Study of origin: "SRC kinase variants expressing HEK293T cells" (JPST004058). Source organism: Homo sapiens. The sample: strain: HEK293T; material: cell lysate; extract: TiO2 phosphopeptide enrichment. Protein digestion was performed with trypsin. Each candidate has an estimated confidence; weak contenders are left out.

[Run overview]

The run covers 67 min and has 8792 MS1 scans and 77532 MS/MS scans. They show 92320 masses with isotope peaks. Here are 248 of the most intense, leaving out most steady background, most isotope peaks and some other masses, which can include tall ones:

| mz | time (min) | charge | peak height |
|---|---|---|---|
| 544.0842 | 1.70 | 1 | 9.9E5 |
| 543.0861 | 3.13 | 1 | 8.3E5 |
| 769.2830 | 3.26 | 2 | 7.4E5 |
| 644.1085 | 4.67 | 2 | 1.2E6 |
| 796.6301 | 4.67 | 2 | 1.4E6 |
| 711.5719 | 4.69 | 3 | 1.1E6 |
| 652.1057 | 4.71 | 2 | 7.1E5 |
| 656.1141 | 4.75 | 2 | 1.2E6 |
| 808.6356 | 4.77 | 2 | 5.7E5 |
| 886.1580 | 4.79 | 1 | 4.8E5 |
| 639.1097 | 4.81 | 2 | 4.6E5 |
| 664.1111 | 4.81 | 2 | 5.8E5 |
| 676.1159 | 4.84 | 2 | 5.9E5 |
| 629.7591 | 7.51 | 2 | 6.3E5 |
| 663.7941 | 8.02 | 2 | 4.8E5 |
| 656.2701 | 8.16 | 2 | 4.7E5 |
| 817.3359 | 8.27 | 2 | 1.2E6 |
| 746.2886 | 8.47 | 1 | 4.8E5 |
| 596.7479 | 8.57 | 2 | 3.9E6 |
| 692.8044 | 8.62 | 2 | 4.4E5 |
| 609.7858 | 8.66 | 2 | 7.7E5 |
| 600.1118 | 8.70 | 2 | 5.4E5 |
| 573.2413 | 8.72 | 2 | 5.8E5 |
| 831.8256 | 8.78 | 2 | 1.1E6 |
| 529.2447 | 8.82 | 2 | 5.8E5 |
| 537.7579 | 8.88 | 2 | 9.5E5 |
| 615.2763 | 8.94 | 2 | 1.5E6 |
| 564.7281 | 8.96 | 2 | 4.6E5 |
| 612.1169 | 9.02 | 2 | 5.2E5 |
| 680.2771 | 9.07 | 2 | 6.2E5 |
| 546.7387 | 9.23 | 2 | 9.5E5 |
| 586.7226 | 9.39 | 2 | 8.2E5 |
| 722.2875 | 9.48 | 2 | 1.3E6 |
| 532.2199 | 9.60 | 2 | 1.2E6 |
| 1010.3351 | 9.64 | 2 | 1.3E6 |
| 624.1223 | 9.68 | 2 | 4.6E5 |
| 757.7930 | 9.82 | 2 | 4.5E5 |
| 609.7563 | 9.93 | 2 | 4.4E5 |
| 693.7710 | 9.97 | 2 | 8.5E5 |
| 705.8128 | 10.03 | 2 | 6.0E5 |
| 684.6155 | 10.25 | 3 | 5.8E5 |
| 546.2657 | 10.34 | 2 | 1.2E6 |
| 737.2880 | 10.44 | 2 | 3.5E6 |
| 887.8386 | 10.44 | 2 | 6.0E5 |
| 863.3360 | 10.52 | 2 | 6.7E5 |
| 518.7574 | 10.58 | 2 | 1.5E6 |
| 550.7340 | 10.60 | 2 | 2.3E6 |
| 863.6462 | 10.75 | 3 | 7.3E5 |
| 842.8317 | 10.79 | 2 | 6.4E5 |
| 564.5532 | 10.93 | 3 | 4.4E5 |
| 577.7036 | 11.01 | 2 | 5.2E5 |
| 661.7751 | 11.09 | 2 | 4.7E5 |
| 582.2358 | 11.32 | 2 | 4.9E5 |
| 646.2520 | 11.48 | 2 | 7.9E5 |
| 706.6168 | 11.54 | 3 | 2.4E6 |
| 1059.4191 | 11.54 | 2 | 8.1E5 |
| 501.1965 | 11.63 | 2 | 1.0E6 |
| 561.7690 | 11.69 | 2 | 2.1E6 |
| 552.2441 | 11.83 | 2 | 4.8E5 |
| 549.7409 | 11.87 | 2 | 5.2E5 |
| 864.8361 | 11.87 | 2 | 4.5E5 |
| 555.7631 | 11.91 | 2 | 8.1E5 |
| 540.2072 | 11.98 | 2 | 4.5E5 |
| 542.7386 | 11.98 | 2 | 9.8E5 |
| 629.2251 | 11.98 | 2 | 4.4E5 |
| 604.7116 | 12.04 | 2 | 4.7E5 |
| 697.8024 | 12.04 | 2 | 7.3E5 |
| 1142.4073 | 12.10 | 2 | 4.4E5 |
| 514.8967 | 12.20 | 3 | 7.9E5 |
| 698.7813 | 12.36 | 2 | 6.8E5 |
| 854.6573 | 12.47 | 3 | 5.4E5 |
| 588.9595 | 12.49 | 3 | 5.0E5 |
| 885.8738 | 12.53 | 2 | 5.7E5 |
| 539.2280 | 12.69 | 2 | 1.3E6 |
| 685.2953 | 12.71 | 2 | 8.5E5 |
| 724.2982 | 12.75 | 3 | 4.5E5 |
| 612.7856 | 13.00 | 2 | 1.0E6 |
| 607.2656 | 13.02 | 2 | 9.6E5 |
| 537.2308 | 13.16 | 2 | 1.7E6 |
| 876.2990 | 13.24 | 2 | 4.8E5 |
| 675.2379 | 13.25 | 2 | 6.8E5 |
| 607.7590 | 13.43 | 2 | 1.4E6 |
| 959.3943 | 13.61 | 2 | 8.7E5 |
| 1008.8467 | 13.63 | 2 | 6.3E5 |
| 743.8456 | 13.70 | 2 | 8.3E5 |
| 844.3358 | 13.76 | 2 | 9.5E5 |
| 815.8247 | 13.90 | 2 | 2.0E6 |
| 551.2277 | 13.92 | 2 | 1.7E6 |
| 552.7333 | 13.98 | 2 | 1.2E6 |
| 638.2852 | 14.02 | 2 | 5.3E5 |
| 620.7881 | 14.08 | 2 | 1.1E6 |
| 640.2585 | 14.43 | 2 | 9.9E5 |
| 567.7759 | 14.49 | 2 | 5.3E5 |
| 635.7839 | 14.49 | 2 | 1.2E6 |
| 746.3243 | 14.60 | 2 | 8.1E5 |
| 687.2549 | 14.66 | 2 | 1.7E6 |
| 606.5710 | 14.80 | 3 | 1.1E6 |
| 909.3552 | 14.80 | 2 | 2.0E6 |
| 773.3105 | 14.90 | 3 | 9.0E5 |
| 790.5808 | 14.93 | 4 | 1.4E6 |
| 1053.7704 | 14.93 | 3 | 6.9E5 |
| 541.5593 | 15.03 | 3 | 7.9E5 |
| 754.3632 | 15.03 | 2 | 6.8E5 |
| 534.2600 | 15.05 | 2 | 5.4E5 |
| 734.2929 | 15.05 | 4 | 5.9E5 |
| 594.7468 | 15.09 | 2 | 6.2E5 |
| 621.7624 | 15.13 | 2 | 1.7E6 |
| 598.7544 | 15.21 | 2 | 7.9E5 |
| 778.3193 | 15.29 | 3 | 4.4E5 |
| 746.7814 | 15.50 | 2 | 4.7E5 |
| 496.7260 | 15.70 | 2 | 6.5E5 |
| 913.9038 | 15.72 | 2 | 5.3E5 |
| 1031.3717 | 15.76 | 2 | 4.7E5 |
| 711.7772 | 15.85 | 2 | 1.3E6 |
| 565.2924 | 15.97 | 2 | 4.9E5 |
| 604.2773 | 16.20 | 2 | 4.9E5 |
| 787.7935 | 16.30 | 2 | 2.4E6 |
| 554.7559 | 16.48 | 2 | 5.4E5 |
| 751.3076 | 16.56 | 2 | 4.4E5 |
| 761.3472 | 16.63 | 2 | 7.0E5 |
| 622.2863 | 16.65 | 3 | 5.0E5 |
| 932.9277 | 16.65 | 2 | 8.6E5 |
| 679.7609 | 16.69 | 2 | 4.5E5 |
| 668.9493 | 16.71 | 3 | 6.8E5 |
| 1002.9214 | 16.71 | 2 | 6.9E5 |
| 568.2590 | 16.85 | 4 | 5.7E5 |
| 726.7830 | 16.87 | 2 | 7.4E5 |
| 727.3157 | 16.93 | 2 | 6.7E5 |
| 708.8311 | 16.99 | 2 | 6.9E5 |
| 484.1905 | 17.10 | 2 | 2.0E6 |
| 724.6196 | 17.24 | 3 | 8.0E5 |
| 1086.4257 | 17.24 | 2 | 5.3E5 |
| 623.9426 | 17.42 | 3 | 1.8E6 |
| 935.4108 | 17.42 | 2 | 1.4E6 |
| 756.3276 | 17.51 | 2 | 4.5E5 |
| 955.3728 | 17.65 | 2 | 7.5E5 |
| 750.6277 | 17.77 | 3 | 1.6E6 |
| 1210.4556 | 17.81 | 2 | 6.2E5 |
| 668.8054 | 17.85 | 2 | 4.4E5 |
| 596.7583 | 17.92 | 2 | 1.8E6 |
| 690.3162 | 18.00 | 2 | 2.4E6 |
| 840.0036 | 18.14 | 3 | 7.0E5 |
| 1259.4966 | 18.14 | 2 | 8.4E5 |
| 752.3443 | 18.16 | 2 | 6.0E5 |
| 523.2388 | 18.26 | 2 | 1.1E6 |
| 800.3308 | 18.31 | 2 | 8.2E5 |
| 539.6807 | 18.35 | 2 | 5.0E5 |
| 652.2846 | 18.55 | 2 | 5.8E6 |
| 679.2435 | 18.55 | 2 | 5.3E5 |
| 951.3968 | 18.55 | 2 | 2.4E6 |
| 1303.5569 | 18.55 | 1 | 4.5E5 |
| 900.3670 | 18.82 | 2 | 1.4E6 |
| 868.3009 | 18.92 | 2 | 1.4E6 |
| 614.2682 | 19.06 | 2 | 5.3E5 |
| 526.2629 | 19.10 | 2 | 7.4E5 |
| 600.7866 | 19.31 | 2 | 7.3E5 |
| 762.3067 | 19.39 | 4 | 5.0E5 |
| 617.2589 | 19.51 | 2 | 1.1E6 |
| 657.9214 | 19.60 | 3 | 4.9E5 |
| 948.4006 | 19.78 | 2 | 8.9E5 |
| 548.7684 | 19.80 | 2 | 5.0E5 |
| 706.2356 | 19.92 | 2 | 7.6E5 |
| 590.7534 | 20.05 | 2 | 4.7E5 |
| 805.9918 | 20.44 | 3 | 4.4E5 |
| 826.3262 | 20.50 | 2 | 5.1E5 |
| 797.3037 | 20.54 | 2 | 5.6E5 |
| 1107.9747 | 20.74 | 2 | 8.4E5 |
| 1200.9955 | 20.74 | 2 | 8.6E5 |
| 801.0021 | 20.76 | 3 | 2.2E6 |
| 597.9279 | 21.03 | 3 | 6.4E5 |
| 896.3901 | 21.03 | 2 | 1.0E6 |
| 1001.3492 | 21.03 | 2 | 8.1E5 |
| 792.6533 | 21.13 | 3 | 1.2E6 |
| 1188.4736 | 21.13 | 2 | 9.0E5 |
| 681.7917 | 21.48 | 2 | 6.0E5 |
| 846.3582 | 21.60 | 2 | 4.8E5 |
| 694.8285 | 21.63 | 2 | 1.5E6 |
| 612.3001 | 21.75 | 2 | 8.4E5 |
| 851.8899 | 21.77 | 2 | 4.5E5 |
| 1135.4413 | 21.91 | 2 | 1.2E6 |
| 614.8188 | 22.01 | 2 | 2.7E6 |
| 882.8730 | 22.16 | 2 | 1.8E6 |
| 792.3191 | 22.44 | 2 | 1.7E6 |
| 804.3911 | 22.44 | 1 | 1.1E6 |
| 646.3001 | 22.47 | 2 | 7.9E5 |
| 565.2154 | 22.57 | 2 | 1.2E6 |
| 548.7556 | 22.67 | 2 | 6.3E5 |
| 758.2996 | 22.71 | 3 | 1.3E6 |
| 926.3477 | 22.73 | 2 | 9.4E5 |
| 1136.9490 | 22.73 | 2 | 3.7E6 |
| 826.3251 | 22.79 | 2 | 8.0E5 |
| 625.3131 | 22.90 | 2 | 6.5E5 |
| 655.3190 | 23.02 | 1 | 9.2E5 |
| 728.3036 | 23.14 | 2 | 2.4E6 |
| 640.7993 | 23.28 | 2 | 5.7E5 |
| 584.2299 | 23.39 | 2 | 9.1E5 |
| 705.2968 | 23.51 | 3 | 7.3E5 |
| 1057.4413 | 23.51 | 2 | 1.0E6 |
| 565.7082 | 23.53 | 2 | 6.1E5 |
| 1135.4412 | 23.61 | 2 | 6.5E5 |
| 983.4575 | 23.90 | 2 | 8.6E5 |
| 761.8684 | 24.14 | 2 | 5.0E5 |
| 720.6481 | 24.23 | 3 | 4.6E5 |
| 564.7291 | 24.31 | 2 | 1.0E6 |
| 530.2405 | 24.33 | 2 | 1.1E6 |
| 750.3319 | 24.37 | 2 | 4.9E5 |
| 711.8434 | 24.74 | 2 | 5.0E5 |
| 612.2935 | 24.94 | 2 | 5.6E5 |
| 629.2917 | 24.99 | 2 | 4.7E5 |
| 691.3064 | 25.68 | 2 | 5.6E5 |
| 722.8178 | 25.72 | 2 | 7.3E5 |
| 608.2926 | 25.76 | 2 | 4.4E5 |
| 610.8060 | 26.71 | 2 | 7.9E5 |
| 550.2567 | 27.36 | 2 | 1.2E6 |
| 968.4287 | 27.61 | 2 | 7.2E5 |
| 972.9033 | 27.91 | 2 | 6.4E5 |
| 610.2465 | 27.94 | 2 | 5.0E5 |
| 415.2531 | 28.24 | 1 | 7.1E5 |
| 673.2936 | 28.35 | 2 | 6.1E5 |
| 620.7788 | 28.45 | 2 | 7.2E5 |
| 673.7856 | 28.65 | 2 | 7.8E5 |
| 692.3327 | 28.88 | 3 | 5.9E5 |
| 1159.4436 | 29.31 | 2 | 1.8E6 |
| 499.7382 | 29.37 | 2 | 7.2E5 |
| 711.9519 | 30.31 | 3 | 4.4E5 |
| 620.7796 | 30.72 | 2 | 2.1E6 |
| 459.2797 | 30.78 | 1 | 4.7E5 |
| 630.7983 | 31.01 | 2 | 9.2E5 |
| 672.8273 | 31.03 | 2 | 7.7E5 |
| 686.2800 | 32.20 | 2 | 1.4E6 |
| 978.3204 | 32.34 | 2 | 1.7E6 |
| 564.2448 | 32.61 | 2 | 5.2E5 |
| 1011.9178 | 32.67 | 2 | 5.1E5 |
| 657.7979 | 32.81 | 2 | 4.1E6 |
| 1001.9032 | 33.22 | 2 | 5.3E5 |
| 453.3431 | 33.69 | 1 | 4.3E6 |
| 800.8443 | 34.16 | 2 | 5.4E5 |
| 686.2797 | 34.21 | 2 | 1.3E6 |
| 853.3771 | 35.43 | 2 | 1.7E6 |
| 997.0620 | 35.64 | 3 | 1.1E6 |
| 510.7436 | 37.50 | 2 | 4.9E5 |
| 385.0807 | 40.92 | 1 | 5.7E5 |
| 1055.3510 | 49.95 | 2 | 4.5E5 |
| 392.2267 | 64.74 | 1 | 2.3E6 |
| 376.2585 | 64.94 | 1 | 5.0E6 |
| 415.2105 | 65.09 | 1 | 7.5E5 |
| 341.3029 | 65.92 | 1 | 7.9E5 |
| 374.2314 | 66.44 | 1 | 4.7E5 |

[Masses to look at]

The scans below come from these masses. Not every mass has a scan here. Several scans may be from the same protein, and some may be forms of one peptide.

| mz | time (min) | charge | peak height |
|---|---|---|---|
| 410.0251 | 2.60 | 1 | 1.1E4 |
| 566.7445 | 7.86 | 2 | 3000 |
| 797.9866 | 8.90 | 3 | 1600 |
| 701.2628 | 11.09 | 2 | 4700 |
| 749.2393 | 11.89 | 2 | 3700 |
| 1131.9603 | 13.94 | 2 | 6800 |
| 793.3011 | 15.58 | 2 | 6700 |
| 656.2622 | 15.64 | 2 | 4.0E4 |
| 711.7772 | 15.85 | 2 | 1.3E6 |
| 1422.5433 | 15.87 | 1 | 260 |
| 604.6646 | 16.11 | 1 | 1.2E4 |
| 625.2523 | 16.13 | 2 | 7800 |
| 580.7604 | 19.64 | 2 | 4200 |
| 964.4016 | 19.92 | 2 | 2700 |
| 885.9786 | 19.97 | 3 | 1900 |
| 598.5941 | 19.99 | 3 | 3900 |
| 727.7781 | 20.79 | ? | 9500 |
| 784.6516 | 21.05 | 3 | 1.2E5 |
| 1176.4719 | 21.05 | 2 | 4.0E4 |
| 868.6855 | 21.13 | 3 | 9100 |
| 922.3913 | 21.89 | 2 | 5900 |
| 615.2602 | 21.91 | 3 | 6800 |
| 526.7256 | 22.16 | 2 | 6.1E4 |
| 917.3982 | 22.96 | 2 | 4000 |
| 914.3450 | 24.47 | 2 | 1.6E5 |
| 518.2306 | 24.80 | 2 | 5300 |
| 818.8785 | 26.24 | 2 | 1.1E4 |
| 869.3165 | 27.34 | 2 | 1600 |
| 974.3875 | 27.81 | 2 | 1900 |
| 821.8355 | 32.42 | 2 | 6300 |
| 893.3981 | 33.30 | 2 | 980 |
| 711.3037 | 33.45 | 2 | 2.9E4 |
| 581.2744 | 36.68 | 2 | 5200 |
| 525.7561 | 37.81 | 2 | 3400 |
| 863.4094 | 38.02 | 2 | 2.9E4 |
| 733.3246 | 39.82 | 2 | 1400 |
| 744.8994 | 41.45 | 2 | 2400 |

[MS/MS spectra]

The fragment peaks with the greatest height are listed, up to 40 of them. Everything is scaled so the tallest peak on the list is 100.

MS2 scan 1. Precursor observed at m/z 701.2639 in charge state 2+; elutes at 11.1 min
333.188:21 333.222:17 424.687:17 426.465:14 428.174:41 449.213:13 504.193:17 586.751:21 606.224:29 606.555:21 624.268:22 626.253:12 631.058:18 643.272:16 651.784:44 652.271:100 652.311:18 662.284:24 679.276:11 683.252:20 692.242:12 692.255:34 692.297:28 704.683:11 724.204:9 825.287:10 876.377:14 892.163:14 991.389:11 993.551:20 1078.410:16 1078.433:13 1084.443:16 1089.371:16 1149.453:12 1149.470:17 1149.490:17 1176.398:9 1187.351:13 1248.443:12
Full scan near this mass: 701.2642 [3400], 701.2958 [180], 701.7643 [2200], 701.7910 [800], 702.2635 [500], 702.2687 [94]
Shortlist:
* GPASDS[Phospho]ETEDASR (0.55)
* GPASDSET[Phospho]EDASR (0.40)
Fragment ions (first sequence):
333.188 y3
428.174 b5
626.253 b7-H3PO4
652.271 parent-H3PO4++
692.255 parent-H2O++
876.377 y8-H3PO4
991.389 y9-H3PO4
1078.433 y10-H3PO4
1089.371 y9
1149.470 y11-H3PO4
1176.398 y10

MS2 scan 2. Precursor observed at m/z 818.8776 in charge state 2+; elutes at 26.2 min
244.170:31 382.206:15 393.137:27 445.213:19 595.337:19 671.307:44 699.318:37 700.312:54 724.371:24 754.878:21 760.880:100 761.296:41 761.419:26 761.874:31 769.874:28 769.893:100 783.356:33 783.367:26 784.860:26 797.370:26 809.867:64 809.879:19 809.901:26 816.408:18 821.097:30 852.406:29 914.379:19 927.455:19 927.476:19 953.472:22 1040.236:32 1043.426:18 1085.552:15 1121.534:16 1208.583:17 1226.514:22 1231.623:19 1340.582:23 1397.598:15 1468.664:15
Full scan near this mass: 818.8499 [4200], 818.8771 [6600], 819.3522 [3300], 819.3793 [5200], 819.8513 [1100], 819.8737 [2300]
Shortlist:
* APAGPSLEETSVSS[Phospho]PK (0.60)
* APAGPSLEETS[Phospho]VSSPK (0.20)
* APAGPSLEETSVS[Phospho]SPK (0.10)
Fragment ions (first sequence):
244.170 y2
699.318 y13++
769.893 parent-H3PO4++
783.356 y15++
809.867 parent-H2O++
816.408 y8-H3PO4
852.406 b9
914.379 y8
953.472 b10
1043.426 y9
1121.534 b12-H2O
1208.583 b13-H2O
1226.514 y11-NH3
1340.582 y12
1397.598 y13
1468.664 y14

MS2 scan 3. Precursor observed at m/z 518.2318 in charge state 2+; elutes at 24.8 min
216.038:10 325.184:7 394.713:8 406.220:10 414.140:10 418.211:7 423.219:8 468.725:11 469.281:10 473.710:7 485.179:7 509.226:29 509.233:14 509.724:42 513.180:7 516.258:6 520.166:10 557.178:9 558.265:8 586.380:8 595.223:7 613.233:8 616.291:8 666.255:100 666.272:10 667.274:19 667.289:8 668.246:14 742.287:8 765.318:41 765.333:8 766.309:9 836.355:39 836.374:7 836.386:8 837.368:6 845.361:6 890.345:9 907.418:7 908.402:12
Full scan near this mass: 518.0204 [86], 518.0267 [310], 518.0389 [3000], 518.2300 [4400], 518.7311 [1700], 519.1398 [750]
Shortlist:
* QAAVY[Phospho]FEK (0.98)
Fragment ions:
414.140 internal-AVY[Phospho]
423.219 y3
485.179 internal-AAVY[Phospho]
509.226 parent-H2O++
509.724 parent-NH3++
595.223 b5-H2O
613.233 b5
666.255 y4
742.287 b6-H2O
765.318 y5
836.355 y6

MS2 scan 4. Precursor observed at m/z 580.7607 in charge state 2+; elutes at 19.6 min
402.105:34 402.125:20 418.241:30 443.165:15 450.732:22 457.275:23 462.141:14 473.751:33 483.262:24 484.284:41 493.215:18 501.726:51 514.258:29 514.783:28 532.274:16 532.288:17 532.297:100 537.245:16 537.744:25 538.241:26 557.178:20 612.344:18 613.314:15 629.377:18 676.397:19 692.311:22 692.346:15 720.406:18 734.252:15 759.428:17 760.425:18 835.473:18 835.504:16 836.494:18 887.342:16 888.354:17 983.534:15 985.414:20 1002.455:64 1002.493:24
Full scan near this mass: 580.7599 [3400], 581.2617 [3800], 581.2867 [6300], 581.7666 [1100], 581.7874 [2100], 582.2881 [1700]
Shortlist:
* SAY[Phospho]FQTHVK (0.99)
Fragment ions:
402.105 b3
462.141 internal-AY[Phospho]F
484.284 y4
493.215 y7-NH3++
501.726 y7++
537.245 y8++
612.344 y5
759.428 y6
985.414 y7-NH3
1002.455 y7

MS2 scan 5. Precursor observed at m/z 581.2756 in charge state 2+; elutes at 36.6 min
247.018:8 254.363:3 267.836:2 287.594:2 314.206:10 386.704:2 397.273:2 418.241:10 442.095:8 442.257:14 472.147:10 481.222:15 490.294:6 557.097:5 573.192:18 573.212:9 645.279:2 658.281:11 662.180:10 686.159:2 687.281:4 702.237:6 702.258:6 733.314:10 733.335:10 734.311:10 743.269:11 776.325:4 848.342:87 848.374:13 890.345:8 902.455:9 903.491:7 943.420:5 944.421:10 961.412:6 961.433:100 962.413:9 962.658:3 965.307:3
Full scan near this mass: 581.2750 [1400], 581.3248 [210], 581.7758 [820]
Shortlist:
* SIIDY[Phospho]TLEK (0.99)
Fragment ions:
314.206 b3
472.147 internal-IDY[Phospho]
481.222 y7++
490.294 y4
733.314 y5
848.342 y6
943.420 y7-H2O
961.433 y7

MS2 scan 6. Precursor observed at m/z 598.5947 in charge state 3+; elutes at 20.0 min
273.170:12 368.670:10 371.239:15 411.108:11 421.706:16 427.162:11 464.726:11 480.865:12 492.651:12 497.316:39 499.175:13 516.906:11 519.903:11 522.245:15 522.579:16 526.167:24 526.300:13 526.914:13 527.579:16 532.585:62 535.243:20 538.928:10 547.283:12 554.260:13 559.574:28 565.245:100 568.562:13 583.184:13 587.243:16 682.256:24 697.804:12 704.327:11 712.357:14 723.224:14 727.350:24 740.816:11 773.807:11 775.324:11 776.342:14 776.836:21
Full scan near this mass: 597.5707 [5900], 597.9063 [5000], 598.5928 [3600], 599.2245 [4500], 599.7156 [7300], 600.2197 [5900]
Shortlist:
* NQAS[Phospho]DSENEELPKPR (0.35)
* NQASDS[Phospho]ENEELPKPR (0.25)
Fragment ions (first sequence):
497.316 y4
547.283 y9-H2O++
727.350 y13-H3PO4++
740.816 y12++
776.342 y13++

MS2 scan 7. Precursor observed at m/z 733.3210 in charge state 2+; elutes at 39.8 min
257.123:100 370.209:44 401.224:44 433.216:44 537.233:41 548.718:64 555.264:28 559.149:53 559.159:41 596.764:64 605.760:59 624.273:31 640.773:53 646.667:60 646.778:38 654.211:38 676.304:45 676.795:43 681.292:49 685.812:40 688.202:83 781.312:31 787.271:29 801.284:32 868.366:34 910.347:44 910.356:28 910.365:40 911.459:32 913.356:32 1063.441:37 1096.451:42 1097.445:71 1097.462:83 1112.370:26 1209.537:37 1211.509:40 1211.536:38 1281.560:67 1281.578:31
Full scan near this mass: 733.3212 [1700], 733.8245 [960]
Shortlist:
* NAALWEYEVY[Phospho]K (0.50)
* NAALWEY[Phospho]EVYK (0.45)
Fragment ions (first sequence):
257.123 b3
370.209 b4
548.718 y7++
596.764 y8-NH3++
640.773 y9++
676.304 y10++
781.312 y5
910.356 y6
1096.451 y7
1209.537 y8

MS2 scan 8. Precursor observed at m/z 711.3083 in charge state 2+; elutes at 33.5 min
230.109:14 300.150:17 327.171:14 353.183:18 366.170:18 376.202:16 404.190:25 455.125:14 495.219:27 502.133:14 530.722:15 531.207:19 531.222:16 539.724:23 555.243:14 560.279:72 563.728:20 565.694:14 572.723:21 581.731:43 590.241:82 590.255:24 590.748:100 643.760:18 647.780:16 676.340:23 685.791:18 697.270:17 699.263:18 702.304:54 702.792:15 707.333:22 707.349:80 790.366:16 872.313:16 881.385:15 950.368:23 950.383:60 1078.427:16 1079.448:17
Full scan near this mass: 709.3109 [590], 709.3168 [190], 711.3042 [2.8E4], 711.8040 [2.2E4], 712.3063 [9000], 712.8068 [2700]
Shortlist:
* ELTQY[Phospho]FGVNDR (0.99)
Fragment ions:
404.190 y3
530.722 y8-H2O++
531.207 y8-NH3++
531.222 y8-H2O++ isotope
539.724 y8++
560.279 y5
581.731 y9-NH3++
590.241 y9++
590.748 y9++ isotope
697.270 b5-H2O
702.304 parent-H2O++
702.792 parent-NH3++
707.349 y6
950.383 y7
1078.427 y8

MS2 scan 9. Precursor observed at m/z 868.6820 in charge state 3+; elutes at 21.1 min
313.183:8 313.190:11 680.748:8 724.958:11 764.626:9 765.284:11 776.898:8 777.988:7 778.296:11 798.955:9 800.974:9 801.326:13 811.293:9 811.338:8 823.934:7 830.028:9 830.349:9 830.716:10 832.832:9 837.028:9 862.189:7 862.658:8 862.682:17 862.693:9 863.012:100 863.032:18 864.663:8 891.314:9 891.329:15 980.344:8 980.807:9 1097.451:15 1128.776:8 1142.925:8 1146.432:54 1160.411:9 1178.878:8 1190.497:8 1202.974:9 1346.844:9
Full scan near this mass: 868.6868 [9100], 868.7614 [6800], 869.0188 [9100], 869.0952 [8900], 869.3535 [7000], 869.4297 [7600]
Shortlist: no reliable match

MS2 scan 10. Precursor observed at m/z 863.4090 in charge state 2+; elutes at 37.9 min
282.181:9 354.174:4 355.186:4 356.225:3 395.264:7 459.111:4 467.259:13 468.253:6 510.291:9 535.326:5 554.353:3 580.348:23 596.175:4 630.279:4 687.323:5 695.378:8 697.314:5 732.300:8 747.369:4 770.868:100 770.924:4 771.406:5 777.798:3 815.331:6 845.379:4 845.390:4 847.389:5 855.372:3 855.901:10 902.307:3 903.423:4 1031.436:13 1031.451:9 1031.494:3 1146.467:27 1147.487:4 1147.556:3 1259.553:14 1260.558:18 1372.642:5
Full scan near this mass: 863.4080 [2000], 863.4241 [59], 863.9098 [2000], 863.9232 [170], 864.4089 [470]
Shortlist:
* GQPAIIDGELY[Phospho]NEVK (0.99)
Fragment ions:
282.181 internal-PAI
354.174 b4
395.264 internal-PAII
467.259 b5
510.291 internal-PAIID
580.348 b6
630.279 y10++
695.378 b7
732.300 y5
770.868 y13++
845.379 y6
1031.451 y8
1146.467 y9
1259.553 y10
1260.558 y10 isotope
1372.642 y11

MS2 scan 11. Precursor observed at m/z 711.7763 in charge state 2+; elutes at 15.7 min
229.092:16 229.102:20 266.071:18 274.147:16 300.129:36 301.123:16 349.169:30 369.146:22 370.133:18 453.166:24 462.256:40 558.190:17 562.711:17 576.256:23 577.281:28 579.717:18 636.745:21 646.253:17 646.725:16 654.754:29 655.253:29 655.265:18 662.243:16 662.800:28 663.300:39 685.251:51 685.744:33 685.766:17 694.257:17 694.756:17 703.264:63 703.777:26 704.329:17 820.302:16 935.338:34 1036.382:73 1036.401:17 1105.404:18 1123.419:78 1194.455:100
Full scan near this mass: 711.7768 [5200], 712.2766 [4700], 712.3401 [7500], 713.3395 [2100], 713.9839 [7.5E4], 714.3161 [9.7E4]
Shortlist:
* NNASTDY[Phospho]DLSDK (0.99)
Fragment ions:
229.092 b2
300.129 b3
349.169 y3
369.146 b4-H2O
370.133 b4-NH3
462.256 y4
577.281 y5
654.754 y11++
655.253 y11++ isotope
703.264 parent-NH3++
820.302 y6
935.338 y7
1036.382 y8
1105.404 y9-H2O
1123.419 y9
1194.455 y10

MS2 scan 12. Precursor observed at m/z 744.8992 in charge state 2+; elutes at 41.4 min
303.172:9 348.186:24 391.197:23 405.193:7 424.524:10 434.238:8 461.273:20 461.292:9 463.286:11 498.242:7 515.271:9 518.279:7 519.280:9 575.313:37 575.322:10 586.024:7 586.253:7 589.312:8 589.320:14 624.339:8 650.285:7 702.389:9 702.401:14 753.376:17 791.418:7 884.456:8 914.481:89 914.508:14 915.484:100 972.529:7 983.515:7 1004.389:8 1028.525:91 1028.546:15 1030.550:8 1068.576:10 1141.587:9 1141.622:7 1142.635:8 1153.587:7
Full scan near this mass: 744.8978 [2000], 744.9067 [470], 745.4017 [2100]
Shortlist:
* LAYINPDLALEEK (0.99)
Fragment ions:
348.186 b3
391.197 internal-YIN
405.193 y3
461.273 b4
518.279 y4
575.322 b5
589.320 y5
702.401 y6
914.481 y8
915.484 y8 isotope
1028.525 y9
1141.622 y10
1142.635 y10 isotope

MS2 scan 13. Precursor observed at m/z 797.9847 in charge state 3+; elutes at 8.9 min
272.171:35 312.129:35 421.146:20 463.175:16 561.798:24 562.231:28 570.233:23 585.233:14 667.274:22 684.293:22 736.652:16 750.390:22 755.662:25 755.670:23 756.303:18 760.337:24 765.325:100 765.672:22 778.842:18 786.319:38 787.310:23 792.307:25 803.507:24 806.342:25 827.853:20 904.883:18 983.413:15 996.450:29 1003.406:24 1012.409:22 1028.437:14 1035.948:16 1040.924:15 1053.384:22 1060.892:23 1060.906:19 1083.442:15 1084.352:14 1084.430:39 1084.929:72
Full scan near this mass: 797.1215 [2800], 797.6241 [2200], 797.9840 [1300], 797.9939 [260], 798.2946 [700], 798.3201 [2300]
Shortlist:
* SHSDASVGSHSSTESEHGSSS[Phospho]PR (0.50)
* SHSDASVGSHSSTES[Phospho]EHGSSSPR (0.10)
* SHSDASVGSHSSTESEHGS[Phospho]SSPR (0.10)
* SHSDASVGSHSSTESEHGSS[Phospho]SPR (0.05)
Fragment ions (first sequence):
272.171 y2
312.129 b3
570.233 b12++
585.233 b6
684.293 b7
765.325 parent-H3PO4+++
792.307 parent-NH3+++
983.413 y19++
1040.924 y20++
1060.892 b21++
1084.430 y21++
1084.929 y21++ isotope

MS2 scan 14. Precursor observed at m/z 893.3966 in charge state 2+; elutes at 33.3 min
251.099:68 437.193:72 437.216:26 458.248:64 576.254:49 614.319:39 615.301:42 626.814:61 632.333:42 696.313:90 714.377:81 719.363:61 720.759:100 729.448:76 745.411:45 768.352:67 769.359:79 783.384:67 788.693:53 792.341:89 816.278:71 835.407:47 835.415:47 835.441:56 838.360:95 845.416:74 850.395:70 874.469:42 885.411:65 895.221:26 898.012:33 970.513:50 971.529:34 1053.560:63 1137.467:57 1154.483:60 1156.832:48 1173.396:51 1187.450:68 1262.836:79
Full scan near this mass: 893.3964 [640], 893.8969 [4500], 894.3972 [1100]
Shortlist:
* SYVS[Phospho]SPDPQLEENLK (0.55)
* SYVSS[Phospho]PDPQLEENLK (0.35)
Fragment ions (first sequence):
251.099 b2
614.319 y5-H2O
615.301 y5-NH3
626.814 y11-NH3++
632.333 y5
719.363 y13-H3PO4++
745.411 y6
768.352 y13++
816.278 b7
970.513 y8
1137.467 b10-NH3
1154.483 b10

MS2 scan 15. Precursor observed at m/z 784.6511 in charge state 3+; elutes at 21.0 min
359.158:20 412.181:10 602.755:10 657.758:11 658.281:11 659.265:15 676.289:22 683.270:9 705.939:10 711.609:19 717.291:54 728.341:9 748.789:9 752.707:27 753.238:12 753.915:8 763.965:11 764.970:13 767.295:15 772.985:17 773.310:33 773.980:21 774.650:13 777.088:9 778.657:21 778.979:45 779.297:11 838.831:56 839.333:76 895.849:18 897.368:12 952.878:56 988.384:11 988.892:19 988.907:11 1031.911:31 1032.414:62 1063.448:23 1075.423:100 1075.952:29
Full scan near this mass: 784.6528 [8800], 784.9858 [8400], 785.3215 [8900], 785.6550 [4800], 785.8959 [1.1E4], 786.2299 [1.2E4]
Shortlist:
* TTSSANNPNLMY[Phospho]QDEC[Carbamidomethyl]DRR (0.90)
Fragment ions:
359.158 b4-H2O
658.281 b7-H2O
659.265 b7-NH3
676.289 b7
778.657 parent-H2O+++
778.979 parent-NH3+++
838.831 y12++
839.333 y12++ isotope
895.849 y13++
952.878 y14++
988.384 y15++
988.892 y15++ isotope
1031.911 y16++
1032.414 y16++ isotope
1075.423 y17++

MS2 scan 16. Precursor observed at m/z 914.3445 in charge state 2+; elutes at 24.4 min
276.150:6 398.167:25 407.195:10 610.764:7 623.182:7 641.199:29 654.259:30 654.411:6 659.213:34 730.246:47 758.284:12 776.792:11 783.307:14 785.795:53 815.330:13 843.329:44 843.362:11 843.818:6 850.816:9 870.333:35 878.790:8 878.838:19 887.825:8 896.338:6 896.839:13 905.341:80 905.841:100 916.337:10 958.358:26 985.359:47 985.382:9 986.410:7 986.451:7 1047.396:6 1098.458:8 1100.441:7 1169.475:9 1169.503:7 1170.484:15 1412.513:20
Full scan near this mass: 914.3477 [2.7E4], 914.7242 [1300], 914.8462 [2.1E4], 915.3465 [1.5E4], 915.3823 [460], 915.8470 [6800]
Shortlist:
* AGEGTY[Phospho]ALDSESC[Carbamidomethyl]MEK (0.99)
Fragment ions:
276.150 y2
398.167 b5-H2O
407.195 y3
641.199 b6-H2O
654.259 y5
659.213 b6
730.246 b7
776.792 y13-H2O++
783.307 y6
785.795 y13++
815.330 a8
843.329 b8
870.333 y7
878.838 y15++
905.341 parent-H2O++
905.841 parent-NH3++
958.358 b9
985.359 y8
1098.458 y9
1169.475 y10
1412.513 y11

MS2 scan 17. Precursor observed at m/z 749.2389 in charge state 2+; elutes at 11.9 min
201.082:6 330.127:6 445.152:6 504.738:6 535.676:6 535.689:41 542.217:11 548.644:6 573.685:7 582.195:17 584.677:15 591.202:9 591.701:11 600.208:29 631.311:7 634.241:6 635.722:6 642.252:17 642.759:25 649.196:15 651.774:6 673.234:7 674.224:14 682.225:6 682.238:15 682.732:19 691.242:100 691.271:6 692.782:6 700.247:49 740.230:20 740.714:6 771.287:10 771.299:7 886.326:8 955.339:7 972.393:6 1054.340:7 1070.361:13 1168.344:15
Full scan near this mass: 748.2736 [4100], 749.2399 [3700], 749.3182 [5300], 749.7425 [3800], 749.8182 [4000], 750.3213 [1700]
Shortlist:
* EAEDS[Phospho]DS[Phospho]DDNIK (0.99)
Fragment ions:
330.127 b3
445.152 b4
535.689 y9-H3PO4++
584.677 y9++
600.208 y10-H3PO4++
635.722 y11-H3PO4++
649.196 y10++
700.247 parent-H3PO4++
740.230 parent-H2O++
740.714 parent-NH3++
771.287 y6
886.326 y7
955.339 y8-H3PO4
1070.361 y9-H3PO4
1168.344 y9

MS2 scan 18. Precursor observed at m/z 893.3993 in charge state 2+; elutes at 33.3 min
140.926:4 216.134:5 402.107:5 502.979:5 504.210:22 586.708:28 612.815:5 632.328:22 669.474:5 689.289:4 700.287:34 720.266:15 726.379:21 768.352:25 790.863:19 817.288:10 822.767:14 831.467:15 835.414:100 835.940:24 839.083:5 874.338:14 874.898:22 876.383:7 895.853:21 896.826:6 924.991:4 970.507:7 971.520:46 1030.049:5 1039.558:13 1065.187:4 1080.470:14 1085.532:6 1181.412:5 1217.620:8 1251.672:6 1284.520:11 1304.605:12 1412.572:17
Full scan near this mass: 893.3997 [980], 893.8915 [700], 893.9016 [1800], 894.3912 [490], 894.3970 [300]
Shortlist:
* SYVSS[Phospho]PDPQLEENLK (0.55)
* SYVS[Phospho]SPDPQLEENLK (0.25)
Fragment ions (first sequence):
632.328 y5
768.352 y13++
970.507 y8
1085.532 y9
1412.572 b12

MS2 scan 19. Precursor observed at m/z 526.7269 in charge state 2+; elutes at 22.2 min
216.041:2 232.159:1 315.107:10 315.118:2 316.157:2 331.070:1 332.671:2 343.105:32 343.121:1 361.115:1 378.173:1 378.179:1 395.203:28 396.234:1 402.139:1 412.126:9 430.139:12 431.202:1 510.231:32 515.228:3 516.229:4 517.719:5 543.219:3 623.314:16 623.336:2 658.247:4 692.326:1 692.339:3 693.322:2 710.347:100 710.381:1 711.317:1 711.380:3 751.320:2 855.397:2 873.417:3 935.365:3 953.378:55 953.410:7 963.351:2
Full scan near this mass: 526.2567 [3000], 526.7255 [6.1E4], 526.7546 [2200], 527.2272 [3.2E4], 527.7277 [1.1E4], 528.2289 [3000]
Shortlist:
* VY[Phospho]SIDYGR (0.99)
Fragment ions:
216.041 immonium Y(ph)
315.107 a2
331.070 internal-Y[Phospho]S
343.105 b2
378.179 y3-NH3
395.203 y3
402.139 a3
412.126 b3-H2O
430.139 b3
510.231 y4
515.228 a4
517.719 parent-H2O++
543.219 b4
623.314 y5
658.247 b5
692.339 y6-H2O
693.322 y6-NH3
710.347 y6
935.365 y7-H2O
953.378 y7

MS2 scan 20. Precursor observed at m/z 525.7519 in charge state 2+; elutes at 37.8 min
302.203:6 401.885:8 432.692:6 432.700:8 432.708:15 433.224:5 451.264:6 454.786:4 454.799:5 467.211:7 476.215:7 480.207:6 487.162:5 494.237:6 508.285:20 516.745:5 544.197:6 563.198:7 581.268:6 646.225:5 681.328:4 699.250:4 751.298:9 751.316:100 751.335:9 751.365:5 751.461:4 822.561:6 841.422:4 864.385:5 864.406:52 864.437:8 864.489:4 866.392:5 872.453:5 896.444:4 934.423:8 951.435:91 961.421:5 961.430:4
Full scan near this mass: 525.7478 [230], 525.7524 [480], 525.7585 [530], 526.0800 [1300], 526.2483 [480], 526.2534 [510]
Shortlist:
* VSLY[Phospho]GYLR (0.98)
Fragment ions:
432.708 y6++
451.264 y3
467.211 y7-H2O++
476.215 y7++
508.285 y4
516.745 parent-H2O++
751.316 y5
864.406 y6
934.423 y7-NH3
951.435 y7

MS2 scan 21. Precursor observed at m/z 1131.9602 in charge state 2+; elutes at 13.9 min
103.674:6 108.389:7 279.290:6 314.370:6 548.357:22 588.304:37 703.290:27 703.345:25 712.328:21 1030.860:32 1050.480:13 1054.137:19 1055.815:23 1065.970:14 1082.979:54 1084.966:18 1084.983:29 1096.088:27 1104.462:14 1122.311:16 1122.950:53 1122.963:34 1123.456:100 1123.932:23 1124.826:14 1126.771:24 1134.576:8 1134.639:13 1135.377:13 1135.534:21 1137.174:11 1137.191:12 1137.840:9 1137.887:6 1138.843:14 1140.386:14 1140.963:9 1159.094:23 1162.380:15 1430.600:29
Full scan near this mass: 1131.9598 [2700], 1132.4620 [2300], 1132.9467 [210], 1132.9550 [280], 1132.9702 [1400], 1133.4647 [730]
Shortlist:
* ESDKEDGRES[Phospho]PSYDTPSQR (0.50)
* ES[Phospho]DKEDGRESPSYDTPSQR (0.10)
Fragment ions (first sequence):
588.304 y5
703.345 y6
1050.480 y9
1082.979 parent-H3PO4++
1122.950 parent-H2O++
1123.456 parent-NH3++

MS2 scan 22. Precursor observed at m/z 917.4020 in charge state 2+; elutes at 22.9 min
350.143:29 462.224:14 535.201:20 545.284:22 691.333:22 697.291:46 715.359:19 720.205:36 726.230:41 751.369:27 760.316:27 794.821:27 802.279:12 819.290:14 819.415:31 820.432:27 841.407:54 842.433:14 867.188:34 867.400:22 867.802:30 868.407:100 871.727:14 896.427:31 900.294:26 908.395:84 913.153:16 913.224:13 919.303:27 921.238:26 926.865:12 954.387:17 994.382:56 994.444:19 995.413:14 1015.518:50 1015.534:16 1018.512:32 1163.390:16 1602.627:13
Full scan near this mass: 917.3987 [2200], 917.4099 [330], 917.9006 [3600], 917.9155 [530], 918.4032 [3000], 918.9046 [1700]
Shortlist:
* RAS[Phospho]S[Phospho]ASVPAVGASAEGTR (0.35)
* RAS[Phospho]SAS[Phospho]VPAVGASAEGTR (0.30)
* RASS[Phospho]AS[Phospho]VPAVGASAEGTR (0.25)
Fragment ions (first sequence):
462.224 y4
535.201 b5-H3PO4
691.333 y7
720.205 b6
794.821 y16-H2O++
819.290 b7
868.407 parent-H3PO4++
908.395 parent-H2O++
1015.518 y11

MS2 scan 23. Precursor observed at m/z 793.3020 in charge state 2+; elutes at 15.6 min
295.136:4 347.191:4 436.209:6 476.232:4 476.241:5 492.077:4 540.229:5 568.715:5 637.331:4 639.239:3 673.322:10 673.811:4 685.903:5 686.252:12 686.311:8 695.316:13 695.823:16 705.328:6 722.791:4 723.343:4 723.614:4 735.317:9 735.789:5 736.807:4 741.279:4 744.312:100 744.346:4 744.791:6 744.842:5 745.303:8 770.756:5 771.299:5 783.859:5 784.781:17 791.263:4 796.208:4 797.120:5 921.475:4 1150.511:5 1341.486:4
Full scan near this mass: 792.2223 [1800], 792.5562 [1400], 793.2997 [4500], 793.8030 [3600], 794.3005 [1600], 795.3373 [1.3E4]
Shortlist:
* NTS[Phospho]RQES[Phospho]FEAEK (0.45)
* NT[Phospho]SRQES[Phospho]FEAEK (0.25)
* NT[Phospho]S[Phospho]RQESFEAEK (0.20)
Fragment ions (first sequence):
347.191 y3
476.232 y4
744.312 parent-H3PO4++
784.781 parent-NH3++
1341.486 b11-H3PO4

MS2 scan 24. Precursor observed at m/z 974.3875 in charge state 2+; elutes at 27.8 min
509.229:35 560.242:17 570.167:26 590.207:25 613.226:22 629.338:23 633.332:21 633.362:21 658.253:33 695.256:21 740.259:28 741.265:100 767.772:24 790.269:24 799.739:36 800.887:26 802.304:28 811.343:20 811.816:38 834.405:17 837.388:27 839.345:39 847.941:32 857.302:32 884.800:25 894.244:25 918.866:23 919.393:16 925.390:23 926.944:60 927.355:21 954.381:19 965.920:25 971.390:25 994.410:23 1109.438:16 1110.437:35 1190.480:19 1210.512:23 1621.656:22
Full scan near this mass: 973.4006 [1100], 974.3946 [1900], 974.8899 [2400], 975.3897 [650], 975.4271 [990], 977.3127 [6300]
Shortlist:
* YYY[Phospho]AVVDC[Carbamidomethyl]DSPETASK (0.85)
Fragment ions:
570.167 b3
740.259 b5
811.343 y14++
839.345 b6
925.390 parent-H3PO4++
954.381 b7
994.410 y9
1109.438 y10
1190.480 y11-H2O
1621.656 y14

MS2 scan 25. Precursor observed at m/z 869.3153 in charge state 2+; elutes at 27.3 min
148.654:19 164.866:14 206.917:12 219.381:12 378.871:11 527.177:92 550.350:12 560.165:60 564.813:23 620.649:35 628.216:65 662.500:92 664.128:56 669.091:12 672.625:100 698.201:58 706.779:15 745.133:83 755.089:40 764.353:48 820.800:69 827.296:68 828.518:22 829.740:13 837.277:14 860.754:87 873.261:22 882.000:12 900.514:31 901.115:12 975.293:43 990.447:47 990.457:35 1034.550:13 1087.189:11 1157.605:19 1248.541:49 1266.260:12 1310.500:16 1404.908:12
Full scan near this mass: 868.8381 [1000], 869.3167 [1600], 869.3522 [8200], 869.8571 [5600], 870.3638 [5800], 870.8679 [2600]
Shortlist:
* S[Phospho]PYC[Carbamidomethyl]C[Carbamidomethyl]PEC[Carbamidomethyl]GVLC[Carbamidomethyl]R (0.75)
* SPY[Phospho]C[Carbamidomethyl]C[Carbamidomethyl]PEC[Carbamidomethyl]GVLC[Carbamidomethyl]R (0.15)
Fragment ions (first sequence):
764.353 y6
990.447 y8
1310.500 y10

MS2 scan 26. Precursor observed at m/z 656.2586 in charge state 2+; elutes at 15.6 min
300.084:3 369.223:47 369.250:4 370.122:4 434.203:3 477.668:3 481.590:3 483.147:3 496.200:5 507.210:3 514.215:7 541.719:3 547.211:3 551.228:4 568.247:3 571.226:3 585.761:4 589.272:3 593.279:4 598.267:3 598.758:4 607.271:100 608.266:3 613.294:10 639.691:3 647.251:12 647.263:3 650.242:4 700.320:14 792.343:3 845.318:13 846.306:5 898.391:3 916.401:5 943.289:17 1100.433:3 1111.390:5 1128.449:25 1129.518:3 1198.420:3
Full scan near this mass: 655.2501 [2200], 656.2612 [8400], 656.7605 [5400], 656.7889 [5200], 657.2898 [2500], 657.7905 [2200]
Shortlist:
* ISDS[Phospho]ESEDPPR (0.90)
* IS[Phospho]DSESEDPPR (0.05)
Fragment ions (first sequence):
369.223 y3
483.147 b4
507.210 y9-H3PO4++
514.215 b5-H3PO4
607.271 parent-H3PO4++
613.294 y5
647.251 parent-H2O++
700.320 y6
845.318 b8-H3PO4
898.391 y8-H3PO4
943.289 b8
1111.390 y9
1198.420 y10

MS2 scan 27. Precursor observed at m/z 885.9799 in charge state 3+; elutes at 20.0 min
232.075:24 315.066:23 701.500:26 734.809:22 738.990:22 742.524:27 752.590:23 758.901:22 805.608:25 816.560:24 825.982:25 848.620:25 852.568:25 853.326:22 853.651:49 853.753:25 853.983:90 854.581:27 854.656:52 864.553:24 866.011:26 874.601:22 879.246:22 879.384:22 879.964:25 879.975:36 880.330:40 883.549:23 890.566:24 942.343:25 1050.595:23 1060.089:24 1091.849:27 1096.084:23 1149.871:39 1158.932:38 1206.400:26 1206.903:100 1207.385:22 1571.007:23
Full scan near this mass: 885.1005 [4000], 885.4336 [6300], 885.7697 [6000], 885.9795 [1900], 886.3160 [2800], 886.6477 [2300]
Shortlist:
* IMSC[Carbamidomethyl]S[Phospho]PDTQC[Carbamidomethyl]SRDHS[Phospho]MEDPDK (0.15)
* IMS[Phospho]C[Carbamidomethyl]S[Phospho]PDTQC[Carbamidomethyl]SRDHSMEDPDK (0.10)
* IMSC[Carbamidomethyl]S[Phospho]PDTQC[Carbamidomethyl]S[Phospho]RDHSMEDPDK (0.05)
* IMS[Phospho]C[Carbamidomethyl]SPDTQC[Carbamidomethyl]SRDHS[Phospho]MEDPDK (0.05)
Fragment ions (first sequence):
853.326 parent-H3PO4+++
879.975 parent-H2O+++
942.343 y15-NH3++
1091.849 b17++
1206.400 y19++

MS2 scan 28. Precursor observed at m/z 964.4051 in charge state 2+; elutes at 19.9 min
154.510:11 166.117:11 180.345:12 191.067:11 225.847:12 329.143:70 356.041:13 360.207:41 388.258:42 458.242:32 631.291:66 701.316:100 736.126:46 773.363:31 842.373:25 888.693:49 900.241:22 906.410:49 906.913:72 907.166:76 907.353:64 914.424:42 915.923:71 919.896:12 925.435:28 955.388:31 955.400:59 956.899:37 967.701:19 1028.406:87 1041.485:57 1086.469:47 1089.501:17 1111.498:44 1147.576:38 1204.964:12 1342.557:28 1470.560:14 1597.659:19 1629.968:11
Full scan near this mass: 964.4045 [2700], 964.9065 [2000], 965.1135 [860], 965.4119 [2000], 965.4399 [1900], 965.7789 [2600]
Shortlist:
* ASATS[Phospho]VSSAGEQAAGDPEGR (0.35)
* ASATSVS[Phospho]SAGEQAAGDPEGR (0.35)
* ASATSVSS[Phospho]AGEQAAGDPEGR (0.10)
* ASAT[Phospho]SVSSAGEQAAGDPEGR (0.05)
Fragment ions (first sequence):
329.143 internal-EQA
458.242 y4
701.316 y7
919.896 y19-H2O++
955.400 parent-H2O++
1028.406 b11
1086.469 y11
1470.560 b16
1597.659 y16

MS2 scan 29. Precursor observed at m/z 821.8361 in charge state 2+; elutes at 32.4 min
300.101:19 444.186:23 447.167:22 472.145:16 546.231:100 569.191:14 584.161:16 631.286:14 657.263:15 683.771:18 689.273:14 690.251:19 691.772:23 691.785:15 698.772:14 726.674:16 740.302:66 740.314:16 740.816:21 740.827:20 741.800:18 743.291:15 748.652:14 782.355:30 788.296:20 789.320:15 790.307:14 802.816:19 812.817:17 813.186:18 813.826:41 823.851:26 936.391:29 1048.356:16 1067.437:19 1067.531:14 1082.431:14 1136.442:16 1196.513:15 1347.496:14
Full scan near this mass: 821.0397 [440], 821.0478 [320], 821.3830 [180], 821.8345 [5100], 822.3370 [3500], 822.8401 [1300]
Shortlist:
* YPNNSMFNEVY[Phospho]GK (0.99)
Fragment ions:
447.167 y3
546.231 y4
657.263 y5-H2O
689.273 b6-H2O
690.251 b6-NH3
691.772 y11++
740.302 y12++
789.320 y6
812.817 parent-H2O++
936.391 y7
1067.437 y8
1136.442 y9-H2O
1196.513 b10

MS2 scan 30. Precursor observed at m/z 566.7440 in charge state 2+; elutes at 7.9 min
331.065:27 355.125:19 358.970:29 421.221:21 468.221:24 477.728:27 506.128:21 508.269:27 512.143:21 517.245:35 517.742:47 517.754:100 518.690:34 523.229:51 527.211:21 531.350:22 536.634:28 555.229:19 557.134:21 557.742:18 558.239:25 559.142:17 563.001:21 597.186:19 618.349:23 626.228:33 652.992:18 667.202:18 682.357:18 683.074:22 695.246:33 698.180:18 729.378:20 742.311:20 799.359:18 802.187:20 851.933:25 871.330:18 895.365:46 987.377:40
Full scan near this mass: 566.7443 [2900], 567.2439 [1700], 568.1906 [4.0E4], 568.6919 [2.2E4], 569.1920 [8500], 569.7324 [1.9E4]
Shortlist:
* S[Phospho]RSSQSIC[Carbamidomethyl]K (0.30)
* SRS[Phospho]SQSIC[Carbamidomethyl]K (0.15)
* SRSS[Phospho]QSIC[Carbamidomethyl]K (0.15)
Fragment ions (first sequence):
517.754 parent-H3PO4++
557.742 parent-H2O++
558.239 parent-NH3++
626.228 b5
695.246 b6-H2O

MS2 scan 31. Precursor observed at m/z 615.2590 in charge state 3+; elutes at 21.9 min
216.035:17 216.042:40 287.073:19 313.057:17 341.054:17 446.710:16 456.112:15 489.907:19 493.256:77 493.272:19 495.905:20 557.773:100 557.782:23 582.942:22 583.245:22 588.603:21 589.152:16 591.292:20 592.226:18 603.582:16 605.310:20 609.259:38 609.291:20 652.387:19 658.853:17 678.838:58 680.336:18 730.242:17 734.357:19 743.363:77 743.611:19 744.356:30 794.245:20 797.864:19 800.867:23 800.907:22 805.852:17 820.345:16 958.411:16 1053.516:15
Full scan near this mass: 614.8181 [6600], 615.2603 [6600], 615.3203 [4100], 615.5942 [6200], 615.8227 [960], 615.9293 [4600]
Shortlist:
* Y[Phospho]DEELEGERPHSFR (0.90)
Fragment ions:
216.042 a1
341.054 b2-H2O
493.256 y8++
557.773 y9++
592.226 b9-H2O++
605.310 y10-H2O++
609.259 parent-H2O+++
678.838 y11++
730.242 b5
734.357 y12-H2O++
743.363 y12++
800.867 y13++

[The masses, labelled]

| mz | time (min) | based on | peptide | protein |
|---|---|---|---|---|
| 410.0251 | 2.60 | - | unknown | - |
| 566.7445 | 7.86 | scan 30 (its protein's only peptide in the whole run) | S[Phospho]RSSQSIC[Carbamidomethyl]K (only a guess) | KCNQ5 (or a close relative), if the peptide is right (rests on one peptide) |
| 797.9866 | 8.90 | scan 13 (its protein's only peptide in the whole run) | SHSDASVGSHSSTESEHGSSS[Phospho]PR (uncertain) | DNMBP, if the peptide is right (rests on one peptide) |
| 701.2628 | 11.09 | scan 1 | GPASDS[Phospho]ETEDASR (site uncertain) | IWS1 |
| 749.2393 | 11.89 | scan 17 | EAEDS[Phospho]DS[Phospho]DDNIK | IWS1 |
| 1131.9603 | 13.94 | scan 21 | ESDKEDGRES[Phospho]PSYDTPSQR (only a guess) | SLC4A7 (or a close relative), if the peptide is right |
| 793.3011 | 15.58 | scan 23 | NTS[Phospho]RQES[Phospho]FEAEK (site uncertain) | ZNF592 |
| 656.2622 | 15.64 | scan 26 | ISDS[Phospho]ESEDPPR (site uncertain) | IWS1 |
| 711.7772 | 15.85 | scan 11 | NNASTDY[Phospho]DLSDK | RPL3 |
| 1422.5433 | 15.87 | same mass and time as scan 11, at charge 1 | NNASTDY[Phospho]DLSDK | RPL3 |
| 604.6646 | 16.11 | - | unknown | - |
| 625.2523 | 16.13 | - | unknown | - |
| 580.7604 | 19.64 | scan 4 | SAY[Phospho]FQTHVK | ZNF592 |
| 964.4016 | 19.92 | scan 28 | ASATS[Phospho]VSSAGEQAAGDPEGR (site uncertain) | PANK2 |
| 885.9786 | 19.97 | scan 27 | IMSC[Carbamidomethyl]S[Phospho]PDTQC[Carbamidomethyl]SRDHS[Phospho]MEDPDK (only a guess) | UBE2O, if the peptide is right |
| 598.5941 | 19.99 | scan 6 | NQAS[Phospho]DSENEELPKPR (only a guess) | IWS1, if the peptide is right |
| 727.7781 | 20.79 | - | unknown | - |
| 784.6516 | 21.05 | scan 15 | TTSSANNPNLMY[Phospho]QDEC[Carbamidomethyl]DRR | DDX17 |
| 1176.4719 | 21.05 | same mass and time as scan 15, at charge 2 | TTSSANNPNLMY[Phospho]QDEC[Carbamidomethyl]DRR | DDX17 |
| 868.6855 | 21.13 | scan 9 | unknown | - |
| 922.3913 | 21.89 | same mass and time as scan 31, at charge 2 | Y[Phospho]DEELEGERPHSFR | SART1 |
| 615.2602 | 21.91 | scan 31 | Y[Phospho]DEELEGERPHSFR | SART1 |
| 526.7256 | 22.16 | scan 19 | VY[Phospho]SIDYGR | NVL |
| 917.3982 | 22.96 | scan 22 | RAS[Phospho]S[Phospho]ASVPAVGASAEGTR (site uncertain) | PANK2 |
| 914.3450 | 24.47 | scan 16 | AGEGTY[Phospho]ALDSESC[Carbamidomethyl]MEK | PES1 |
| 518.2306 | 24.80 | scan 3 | QAAVY[Phospho]FEK | STIP1 |
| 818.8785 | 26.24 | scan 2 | APAGPSLEETSVSS[Phospho]PK (site uncertain) | HEATR6 |
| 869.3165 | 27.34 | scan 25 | S[Phospho]PYC[Carbamidomethyl]C[Carbamidomethyl]PEC[Carbamidomethyl]GVLC[Carbamidomethyl]R (site uncertain) | ZNF592 |
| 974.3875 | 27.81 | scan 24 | YYY[Phospho]AVVDC[Carbamidomethyl]DSPETASK | ESF1 |
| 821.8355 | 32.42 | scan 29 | YPNNSMFNEVY[Phospho]GK | SMG7 |
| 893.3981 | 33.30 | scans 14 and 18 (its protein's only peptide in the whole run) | SYVSS[Phospho]PDPQLEENLK (uncertain) | ZC3H12C, if the peptide is right (rests on one peptide) |
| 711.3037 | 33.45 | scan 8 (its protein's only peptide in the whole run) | ELTQY[Phospho]FGVNDR | FAM204A (rests on one peptide) |
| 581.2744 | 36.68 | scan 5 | SIIDY[Phospho]TLEK | ZEB2 |
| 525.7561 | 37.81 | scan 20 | VSLY[Phospho]GYLR | BMS1 |
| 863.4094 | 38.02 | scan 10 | GQPAIIDGELY[Phospho]NEVK | NUDC |
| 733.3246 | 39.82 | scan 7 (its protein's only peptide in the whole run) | NAALWEYEVY[Phospho]K (site uncertain) | VPS41 (rests on one peptide) |
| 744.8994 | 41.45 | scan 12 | LAYINPDLALEEK | STIP1 |

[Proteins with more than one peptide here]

- Scans 1, 17 and 26: 3 peptides of Protein IWS1 homolog (IWS1, Q96ST2). These scans cover residues 247-257, 310-322 and 507-518 of its 819 residues. Scan 6 may belong here too.
- Scans 3 and 12: 2 peptides of Stress-induced-phosphoprotein 1 (STIP1, P31948). These scans cover residues 265-272 and 352-364 of its 543 residues.
- Scans 4, 23 and 25: 3 peptides of Zinc finger protein 592 (ZNF592, Q92610). These scans cover residues 72-83 and 766-787 of its 1267 residues.
- Scans 22 and 28: 2 peptides of Pantothenate kinase 2, mitochondrial (PANK2, Q9BZ23). These scans cover residues 139-158 and 166-183 of its 570 residues.